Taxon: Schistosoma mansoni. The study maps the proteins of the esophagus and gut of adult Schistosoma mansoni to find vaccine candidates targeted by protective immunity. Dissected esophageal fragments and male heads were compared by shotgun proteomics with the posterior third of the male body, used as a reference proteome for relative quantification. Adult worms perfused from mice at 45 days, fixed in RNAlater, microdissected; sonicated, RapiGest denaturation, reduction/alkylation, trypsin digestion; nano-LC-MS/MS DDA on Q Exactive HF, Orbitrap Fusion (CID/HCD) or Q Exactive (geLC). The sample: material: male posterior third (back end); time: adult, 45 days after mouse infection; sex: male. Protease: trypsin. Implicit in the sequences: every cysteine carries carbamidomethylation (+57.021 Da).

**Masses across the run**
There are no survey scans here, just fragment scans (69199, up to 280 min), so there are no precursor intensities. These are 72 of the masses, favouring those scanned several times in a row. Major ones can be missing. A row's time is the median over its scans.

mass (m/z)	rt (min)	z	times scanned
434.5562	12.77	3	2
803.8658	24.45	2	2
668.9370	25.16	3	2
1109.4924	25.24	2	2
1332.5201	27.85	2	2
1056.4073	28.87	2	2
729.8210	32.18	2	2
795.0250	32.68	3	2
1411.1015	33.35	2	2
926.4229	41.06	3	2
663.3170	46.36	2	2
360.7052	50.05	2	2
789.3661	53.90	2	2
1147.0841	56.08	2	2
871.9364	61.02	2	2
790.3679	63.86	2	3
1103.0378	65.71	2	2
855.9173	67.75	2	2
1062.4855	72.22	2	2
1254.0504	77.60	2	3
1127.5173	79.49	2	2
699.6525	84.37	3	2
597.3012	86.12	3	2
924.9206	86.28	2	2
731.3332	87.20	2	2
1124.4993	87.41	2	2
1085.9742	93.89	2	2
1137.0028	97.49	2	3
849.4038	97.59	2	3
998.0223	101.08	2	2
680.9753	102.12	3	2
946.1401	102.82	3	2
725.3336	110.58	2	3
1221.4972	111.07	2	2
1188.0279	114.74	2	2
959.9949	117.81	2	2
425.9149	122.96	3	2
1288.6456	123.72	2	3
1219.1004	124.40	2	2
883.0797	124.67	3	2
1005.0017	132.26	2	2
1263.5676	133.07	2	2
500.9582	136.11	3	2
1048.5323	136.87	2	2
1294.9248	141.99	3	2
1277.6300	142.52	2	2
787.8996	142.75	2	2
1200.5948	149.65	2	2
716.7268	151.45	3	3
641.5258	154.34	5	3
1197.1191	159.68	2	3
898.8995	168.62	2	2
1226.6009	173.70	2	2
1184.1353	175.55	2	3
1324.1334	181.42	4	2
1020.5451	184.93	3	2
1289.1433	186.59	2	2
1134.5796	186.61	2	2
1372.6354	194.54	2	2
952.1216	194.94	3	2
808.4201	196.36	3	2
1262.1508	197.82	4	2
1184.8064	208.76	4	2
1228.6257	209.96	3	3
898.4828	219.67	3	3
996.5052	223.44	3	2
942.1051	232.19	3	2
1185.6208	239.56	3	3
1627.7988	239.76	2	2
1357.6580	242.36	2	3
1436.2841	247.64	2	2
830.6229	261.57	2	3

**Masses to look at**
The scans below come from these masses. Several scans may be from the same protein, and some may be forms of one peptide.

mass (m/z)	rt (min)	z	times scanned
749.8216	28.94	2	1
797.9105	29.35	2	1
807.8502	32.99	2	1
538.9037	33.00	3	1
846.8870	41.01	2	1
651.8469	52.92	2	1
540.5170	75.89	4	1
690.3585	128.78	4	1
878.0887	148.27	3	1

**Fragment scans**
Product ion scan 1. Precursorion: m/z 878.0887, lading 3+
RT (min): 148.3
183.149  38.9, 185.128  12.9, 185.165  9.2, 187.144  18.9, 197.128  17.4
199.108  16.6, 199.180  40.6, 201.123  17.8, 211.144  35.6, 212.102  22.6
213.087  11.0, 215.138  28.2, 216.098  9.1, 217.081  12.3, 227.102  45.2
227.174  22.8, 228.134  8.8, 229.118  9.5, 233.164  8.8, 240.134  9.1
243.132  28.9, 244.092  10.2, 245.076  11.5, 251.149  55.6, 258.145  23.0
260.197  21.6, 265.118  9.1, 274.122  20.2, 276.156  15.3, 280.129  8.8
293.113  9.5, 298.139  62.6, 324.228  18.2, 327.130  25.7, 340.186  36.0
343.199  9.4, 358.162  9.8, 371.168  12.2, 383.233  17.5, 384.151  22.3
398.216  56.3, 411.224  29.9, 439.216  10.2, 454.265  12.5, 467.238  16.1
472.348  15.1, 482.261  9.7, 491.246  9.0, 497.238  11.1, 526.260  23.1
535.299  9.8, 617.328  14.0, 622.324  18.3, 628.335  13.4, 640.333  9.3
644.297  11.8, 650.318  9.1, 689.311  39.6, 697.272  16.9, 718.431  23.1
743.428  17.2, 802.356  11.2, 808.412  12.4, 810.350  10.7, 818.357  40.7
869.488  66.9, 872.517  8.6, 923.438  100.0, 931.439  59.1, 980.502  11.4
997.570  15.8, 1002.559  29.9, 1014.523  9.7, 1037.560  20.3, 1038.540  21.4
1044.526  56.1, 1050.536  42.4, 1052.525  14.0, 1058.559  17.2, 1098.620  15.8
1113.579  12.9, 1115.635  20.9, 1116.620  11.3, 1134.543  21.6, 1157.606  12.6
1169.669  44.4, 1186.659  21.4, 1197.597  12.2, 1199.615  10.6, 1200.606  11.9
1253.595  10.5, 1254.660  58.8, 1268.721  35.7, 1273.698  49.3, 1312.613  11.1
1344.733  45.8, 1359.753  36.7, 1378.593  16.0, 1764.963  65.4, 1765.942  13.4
Sequence: LIGNHSWDPNDEPLLIEYSYEK
Match confidence: firm, 99%
Ions assigned: b8 923.438 | y7 931.439 | y10 1254.660 | y8 1044.526 | y6 818.357 | a2 199.180 | y5 689.311 | internal-EPL 340.186 | internal-DPN 327.130 | y4 526.260 | y2-H2O 258.145 | b2 227.174 | b10 1134.543 | b6 622.324 | internal-PLL 324.228 | b12 1378.593 | y2 276.156 | y9 1157.606 | b7 808.412 | y3 439.216 | b5 535.299

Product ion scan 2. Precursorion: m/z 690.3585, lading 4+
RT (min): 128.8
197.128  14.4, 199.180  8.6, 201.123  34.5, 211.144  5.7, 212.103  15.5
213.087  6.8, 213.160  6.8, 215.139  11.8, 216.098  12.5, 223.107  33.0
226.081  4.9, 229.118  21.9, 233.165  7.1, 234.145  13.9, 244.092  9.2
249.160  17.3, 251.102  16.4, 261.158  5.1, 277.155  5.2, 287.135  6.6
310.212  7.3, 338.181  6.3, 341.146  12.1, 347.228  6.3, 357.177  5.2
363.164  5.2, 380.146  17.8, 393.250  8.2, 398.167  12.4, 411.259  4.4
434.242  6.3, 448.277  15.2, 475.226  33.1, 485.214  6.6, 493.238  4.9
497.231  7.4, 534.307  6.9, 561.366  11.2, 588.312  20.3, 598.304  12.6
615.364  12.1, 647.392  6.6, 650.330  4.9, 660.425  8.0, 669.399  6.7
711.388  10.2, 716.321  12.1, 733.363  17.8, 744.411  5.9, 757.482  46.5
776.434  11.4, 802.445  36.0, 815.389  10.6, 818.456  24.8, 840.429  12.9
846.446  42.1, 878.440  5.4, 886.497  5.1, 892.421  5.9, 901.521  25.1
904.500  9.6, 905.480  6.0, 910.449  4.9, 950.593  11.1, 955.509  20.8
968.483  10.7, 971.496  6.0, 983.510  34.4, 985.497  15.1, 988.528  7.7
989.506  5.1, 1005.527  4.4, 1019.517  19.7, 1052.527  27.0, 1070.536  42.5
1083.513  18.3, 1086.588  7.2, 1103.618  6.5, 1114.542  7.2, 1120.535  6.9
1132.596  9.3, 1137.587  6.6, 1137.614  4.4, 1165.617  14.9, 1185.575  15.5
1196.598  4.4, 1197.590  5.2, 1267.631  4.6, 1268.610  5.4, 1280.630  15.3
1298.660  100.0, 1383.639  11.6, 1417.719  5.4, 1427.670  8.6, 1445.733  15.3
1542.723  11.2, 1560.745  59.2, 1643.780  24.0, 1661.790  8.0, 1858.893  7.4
Sequence: IRYEGNLHSIDFDTPNEPVITLSK
Match confidence: firm, 99%
Ions assigned: b11 1298.660 | b13 1560.745 | y7 757.482 | b9 1070.536 | b7 846.446 | b8 983.510 | b9-H2O 1052.527 | a7 818.456 | b14-H2O 1643.780 | a8 955.509 | b6 733.363 | b11-H2O 1280.630 | b12 1445.733 | y4 448.277 | b10-H2O 1165.617 | y2 234.145 | internal-PNE 341.146 | b13-H2O 1542.723 | y5 561.366 | y6 660.425 | b14 1661.790 | internal-PVI 310.212 | y3 347.228 | internal-LHS 338.181 | a12 1417.719 | b21-H2O^2 1197.590 | internal-PVIT 411.259

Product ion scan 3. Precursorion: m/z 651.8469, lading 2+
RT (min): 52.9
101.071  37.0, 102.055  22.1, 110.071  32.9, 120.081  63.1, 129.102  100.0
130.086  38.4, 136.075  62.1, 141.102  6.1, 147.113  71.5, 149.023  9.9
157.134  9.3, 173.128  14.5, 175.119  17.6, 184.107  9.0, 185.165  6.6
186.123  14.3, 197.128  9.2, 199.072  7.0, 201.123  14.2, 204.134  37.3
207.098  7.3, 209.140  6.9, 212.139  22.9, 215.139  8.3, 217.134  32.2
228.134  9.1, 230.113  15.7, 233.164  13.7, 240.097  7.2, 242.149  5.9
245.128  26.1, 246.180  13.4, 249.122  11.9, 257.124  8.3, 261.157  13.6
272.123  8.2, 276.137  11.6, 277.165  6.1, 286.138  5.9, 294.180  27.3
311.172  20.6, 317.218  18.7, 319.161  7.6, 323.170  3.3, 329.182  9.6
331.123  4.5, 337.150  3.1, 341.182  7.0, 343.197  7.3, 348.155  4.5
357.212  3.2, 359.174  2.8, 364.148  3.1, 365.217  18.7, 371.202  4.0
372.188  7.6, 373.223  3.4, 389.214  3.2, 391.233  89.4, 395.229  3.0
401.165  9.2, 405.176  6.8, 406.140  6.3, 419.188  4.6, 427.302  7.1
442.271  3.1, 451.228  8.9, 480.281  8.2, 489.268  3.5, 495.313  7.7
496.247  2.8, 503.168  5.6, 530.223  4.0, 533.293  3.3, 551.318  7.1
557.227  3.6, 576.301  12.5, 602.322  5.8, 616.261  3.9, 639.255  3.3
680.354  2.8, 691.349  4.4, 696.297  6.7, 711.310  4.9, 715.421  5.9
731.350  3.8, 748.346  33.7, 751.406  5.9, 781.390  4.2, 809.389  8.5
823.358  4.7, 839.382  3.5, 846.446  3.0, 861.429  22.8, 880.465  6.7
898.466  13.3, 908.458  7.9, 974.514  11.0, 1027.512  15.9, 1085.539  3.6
Sequence: VTQLLGDSNEVK
Match confidence: firm, 99%
Ions assigned: y1-H2O 129.102 | y1 147.113 | y1-NH3 130.086 | imm Q 101.071 | y7 748.346 | y8 861.429 | imm E 102.055 | b3-H2O 311.172 | a2 173.128 | b2 201.123 | y2 246.180 | y5 576.301 | y9 974.514 | b3 329.182 | internal-TQL 343.197 | internal-LGD 286.138 | internal-SNE 331.123 | y10-NH3 1085.539 | y4 489.268 | y3-H2O 357.212 | b4 442.271
Probably co-isolated: M(+15.99)KEFAEAYLGK/2 at m/z 651.82, with y2 204.134 | b2 276.137 | y3 317.218 | y4 480.281 | y5 551.318 | y8 898.466 | y9 1027.512

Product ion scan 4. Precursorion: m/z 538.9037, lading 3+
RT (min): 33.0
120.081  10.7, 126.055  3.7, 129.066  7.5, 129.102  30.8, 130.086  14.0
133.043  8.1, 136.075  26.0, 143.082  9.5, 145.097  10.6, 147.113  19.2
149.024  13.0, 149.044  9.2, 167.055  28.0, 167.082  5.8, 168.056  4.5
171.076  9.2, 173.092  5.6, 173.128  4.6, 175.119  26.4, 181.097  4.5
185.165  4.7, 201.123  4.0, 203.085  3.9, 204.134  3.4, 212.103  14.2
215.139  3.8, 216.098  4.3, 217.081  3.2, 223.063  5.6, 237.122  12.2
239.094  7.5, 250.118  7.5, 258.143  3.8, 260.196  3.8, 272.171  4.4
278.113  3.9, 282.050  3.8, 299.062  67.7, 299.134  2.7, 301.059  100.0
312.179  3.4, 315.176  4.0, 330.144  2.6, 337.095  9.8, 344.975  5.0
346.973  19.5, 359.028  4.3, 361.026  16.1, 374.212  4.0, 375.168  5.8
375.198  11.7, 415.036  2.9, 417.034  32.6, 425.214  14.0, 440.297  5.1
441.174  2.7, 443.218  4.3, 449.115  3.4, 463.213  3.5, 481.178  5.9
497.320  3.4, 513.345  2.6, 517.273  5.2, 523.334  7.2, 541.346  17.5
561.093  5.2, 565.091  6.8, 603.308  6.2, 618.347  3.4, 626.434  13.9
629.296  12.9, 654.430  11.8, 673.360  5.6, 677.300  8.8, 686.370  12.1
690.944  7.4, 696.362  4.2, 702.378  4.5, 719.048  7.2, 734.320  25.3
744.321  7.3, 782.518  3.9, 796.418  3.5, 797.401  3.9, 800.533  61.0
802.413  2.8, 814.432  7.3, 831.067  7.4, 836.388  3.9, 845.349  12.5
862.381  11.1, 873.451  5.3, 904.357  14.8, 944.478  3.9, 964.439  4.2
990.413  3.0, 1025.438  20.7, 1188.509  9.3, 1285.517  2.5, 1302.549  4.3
Sequence: NTPNYYQGHDYSR
Match confidence: firm, 99%
Ions assigned: y1 175.119 | imm Y 136.075 | y6 734.320 | y8 1025.438 | y3 425.214 | y7-NH3 845.349 | y7 862.381 | y9 1188.509 | y5 677.300 | b2 216.098 | y10 1302.549 | y5-H2O^2 330.144 | y10-NH3 1285.517

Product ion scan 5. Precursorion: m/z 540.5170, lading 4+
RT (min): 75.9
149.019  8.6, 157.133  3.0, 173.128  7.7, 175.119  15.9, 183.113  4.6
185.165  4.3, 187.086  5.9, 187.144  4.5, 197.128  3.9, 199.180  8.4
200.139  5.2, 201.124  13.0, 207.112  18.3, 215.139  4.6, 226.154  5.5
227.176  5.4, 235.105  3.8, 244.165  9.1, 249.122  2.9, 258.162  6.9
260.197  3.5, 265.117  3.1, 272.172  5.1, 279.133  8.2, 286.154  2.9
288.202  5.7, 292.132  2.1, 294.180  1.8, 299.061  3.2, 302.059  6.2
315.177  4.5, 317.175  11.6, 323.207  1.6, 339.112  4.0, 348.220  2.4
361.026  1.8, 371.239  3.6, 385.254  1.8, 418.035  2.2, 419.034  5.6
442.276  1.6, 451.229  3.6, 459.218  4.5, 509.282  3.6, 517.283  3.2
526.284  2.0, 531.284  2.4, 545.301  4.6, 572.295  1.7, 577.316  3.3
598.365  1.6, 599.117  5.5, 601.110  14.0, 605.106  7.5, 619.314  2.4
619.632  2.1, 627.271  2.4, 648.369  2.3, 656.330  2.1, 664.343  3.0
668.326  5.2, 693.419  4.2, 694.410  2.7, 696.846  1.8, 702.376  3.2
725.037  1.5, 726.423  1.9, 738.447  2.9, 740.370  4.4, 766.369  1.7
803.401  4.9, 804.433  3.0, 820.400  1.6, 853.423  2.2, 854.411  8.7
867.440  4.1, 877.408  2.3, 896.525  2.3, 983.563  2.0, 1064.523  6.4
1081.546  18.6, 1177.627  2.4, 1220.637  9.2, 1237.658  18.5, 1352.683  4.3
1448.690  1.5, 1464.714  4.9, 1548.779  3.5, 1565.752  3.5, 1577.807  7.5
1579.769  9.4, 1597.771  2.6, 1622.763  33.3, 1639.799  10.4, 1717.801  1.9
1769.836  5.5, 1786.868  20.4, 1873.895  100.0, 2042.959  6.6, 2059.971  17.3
Sequence: VWSFGTEDRPCERPVAPR
Match confidence: firm, 99%
Ions assigned: y16 1873.895 | y14-NH3 1622.763 | y15 1786.868 | y9 1081.546 | y10 1237.658 | y17 2059.971 | y1 175.119 | y14 1639.799 | y10-NH3 1220.637 | a2 258.162 | y17-NH3 2042.959 | y9-NH3 1064.523 | y15-NH3 1769.836 | y11-NH3^2 668.326 | y2 272.172 | y12-NH3 1464.714 | y11 1352.683 | internal-PV 197.128 | y13-NH3 1565.752 | b2 286.154 | y6^2 348.220 | y4 442.276 | y14^2 820.400

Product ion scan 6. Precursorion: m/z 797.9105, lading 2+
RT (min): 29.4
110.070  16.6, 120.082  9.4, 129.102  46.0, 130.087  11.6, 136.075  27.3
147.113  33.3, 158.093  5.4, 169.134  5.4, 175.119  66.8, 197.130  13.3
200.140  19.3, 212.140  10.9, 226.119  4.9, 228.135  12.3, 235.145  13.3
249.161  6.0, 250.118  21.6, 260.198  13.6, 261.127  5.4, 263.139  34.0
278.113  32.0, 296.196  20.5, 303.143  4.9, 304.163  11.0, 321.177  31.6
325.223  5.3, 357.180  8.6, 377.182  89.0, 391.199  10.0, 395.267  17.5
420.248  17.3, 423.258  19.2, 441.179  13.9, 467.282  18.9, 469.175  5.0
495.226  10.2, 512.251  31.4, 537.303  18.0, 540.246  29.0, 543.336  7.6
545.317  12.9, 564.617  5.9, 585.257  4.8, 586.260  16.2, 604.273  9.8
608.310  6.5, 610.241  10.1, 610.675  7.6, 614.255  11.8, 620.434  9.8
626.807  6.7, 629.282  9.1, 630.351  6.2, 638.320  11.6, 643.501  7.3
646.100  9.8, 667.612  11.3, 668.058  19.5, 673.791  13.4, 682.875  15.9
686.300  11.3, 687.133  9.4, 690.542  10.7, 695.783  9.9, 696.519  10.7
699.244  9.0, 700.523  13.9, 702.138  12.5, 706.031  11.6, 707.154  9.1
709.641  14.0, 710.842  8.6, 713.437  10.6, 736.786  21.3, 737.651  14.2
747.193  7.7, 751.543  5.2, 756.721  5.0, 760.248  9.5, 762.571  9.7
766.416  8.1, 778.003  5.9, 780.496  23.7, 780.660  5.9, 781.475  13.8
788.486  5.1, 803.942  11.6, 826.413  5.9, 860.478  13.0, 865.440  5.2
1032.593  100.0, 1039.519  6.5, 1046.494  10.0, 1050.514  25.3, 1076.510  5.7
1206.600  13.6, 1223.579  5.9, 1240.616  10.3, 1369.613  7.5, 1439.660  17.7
Sequence: KM(+15.99)LGVGESSGNVVSSK
Match confidence: good, 90%
Ions assigned: y1-H2O 129.102 | y1 147.113 | y3 321.177 | y11 1050.514 | y4 420.248 | y13 1206.600 | b5 545.317 | y1-NH3 130.087 | b2-CH4SO 212.140 | b11 1076.510 | b3-CH4SO 325.223

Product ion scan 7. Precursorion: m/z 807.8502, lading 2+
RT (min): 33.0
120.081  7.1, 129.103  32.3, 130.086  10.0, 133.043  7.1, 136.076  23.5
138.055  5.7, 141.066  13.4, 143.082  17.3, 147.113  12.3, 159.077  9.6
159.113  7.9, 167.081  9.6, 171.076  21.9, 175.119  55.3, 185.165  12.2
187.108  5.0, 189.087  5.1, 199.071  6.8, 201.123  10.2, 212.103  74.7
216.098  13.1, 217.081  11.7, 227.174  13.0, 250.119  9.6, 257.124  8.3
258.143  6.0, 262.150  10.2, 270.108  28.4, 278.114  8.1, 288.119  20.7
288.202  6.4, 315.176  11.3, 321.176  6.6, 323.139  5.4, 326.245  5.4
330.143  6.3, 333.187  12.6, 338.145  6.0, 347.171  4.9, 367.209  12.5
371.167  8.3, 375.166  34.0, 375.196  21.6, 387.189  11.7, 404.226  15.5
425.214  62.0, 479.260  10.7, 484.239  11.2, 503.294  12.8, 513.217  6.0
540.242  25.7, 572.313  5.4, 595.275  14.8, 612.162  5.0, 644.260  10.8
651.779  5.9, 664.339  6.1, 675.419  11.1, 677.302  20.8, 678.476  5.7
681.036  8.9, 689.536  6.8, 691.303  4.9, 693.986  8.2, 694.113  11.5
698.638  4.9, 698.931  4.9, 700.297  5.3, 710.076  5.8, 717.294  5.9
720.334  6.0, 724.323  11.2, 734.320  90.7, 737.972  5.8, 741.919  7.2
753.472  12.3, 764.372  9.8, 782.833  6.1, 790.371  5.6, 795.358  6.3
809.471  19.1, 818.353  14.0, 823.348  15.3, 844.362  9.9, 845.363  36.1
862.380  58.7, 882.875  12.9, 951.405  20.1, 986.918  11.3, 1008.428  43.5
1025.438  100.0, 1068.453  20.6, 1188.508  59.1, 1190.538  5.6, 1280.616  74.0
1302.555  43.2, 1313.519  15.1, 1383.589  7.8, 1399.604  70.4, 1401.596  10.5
The same neutral mass as scan 4, at another charge and at about the same time. Shared peaks include scan 4's y1, y3, y5, y6, y7, y8, y9 and y10.
Sequence: NTPNYYQGHDYSR
Match confidence: firm, 99%
Ions assigned: y8 1025.438 | y6 734.320 | internal-PN 212.103 | y11 1399.604 | y3 425.214 | y9 1188.508 | y7 862.380 | y1 175.119 | y8-NH3 1008.428 | y10 1302.555 | y7-NH3 845.363 | internal-PNY 375.166 | y4 540.242 | imm Y 136.076 | y5 677.302 | b2 216.098 | y2 262.150 | y7-H2O 844.362 | internal-NY-CO 250.119 | internal-NY 278.114 | b2-NH3 199.071 | y6-NH3 717.294 | y10^2 651.779 | y11^2 700.297 | y11-H2O^2 691.303

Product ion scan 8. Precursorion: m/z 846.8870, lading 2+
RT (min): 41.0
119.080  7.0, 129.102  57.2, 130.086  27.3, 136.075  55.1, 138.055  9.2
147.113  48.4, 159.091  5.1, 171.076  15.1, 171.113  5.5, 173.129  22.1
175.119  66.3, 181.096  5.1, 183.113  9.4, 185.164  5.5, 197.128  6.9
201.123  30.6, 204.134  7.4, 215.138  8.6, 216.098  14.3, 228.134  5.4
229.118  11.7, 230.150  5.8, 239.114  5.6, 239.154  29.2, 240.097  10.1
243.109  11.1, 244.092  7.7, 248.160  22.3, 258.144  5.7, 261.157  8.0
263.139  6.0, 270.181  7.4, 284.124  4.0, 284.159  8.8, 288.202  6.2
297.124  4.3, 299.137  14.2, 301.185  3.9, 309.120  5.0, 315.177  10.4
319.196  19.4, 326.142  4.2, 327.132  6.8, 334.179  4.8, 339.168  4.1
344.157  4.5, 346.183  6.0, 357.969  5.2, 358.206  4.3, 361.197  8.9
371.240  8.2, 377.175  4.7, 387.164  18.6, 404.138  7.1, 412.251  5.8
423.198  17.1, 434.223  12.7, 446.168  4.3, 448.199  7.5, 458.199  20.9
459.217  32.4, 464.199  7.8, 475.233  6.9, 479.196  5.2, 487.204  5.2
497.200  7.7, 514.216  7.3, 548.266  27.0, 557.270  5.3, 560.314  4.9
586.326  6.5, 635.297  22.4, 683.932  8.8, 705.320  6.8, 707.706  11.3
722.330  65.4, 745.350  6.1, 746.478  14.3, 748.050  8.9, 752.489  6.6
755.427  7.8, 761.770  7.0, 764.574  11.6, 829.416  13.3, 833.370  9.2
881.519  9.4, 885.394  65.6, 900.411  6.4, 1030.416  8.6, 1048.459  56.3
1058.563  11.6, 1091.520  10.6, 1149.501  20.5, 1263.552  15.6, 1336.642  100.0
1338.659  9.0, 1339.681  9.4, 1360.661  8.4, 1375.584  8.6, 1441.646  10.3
Sequence: LSTQNTYYSSNDATK
Match confidence: firm, 99%
Ions assigned: y8 885.394 | y7 722.330 | y1-H2O 129.102 | y9 1048.459 | imm Y 136.075 | y1 147.113 | b2 201.123 | y1-NH3 130.086 | y5 548.266 | y6 635.297 | y2 248.160 | a2 173.129 | y10 1149.501 | y3 319.196 | y11 1263.552 | y4 434.223 | b2-H2O 183.113 | b3-H2O 284.159 | internal-SSND 404.138 | y2-H2O 230.150 | internal-TQN 344.157 | y3-H2O 301.185

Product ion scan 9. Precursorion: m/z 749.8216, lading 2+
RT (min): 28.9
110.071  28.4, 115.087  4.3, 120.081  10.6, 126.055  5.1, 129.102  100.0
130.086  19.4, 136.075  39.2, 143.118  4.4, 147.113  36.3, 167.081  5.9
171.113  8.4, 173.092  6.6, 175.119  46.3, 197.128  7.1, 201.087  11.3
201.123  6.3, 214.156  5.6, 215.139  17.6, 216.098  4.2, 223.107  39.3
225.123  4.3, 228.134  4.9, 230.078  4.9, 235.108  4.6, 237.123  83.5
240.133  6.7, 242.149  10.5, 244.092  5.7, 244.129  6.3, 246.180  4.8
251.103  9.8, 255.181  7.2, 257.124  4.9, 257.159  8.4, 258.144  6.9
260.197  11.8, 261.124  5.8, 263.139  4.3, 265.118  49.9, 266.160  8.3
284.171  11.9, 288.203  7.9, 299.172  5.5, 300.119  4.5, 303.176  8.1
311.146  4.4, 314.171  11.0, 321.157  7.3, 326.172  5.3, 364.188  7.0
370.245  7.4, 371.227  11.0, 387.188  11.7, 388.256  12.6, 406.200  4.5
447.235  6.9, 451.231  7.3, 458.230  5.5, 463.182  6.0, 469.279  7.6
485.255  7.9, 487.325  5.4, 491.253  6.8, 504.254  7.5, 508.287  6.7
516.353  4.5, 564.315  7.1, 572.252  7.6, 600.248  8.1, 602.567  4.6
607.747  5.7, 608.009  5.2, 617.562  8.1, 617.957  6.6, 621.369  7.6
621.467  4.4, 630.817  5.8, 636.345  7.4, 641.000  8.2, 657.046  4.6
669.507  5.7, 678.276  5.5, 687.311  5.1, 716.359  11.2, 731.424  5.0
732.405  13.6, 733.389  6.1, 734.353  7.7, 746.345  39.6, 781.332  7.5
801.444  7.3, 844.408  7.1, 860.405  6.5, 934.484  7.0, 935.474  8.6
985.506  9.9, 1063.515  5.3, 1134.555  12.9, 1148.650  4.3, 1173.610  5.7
Sequence: SYSSDNVPSDYHK
Match confidence: good, 90%
Ions assigned: y1-H2O 129.102 | y6 746.345 | a2 223.107 | imm Y 136.075 | y1 147.113 | imm H 110.071 | y1-NH3 130.086 | y2 284.171 | b2 251.103 | y2-H2O 266.160 | y10-H2O^2 572.252 | y3 447.235 | internal-PSDY 463.182 | internal-PSD 300.119
Probably co-isolated: TYVAETSDDKLQK/2 at m/z 749.37, with b2 265.118 | b3 364.188 | y3 388.256 | y4 516.353 | y8 934.484 | y10 1134.555

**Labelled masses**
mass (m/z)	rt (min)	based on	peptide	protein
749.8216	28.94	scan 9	SYSSDNVPSDYHK	EF-hand domain-containing protein (A0A5K4F245)
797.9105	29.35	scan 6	KM(+15.99)LGVGESSGNVVSSK	Tumor protein p53-inducible protein 11 (G4LUE2)
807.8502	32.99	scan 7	NTPNYYQGHDYSR	FFD domain-containing protein (A0A5K4F8M9)
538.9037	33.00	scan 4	NTPNYYQGHDYSR	FFD domain-containing protein (A0A5K4F8M9)
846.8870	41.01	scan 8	LSTQNTYYSSNDATK	Tumor protein p53-inducible protein 11 (G4LUE2)
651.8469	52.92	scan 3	VTQLLGDSNEVK	Tumor protein p53-inducible protein 11 (G4LUE2)
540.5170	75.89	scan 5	VWSFGTEDRPCERPVAPR	FFD domain-containing protein (A0A5K4F8M9)
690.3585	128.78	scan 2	IRYEGNLHSIDFDTPNEPVITLSK	FFD domain-containing protein (A0A5K4F8M9)
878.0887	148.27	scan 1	LIGNHSWDPNDEPLLIEYSYEK	EF-hand domain-containing protein (A0A5K4F245)

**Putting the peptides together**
- Scans 1 and 9: 2 peptides of EF-hand domain-containing protein (A0A5K4F245). These scans cover residues 121-155 of its 231 residues.
- Scans 2, 4, 5 and 7: 3 peptides of FFD domain-containing protein (A0A5K4F8M9). These scans cover residues 21-62 and 253-265 of its 470 residues.
- Scans 3, 6 and 8: 3 peptides of Tumor protein p53-inducible protein 11 (G4LUE2). These scans cover residues 22-49 and 210-224 of its 224 residues.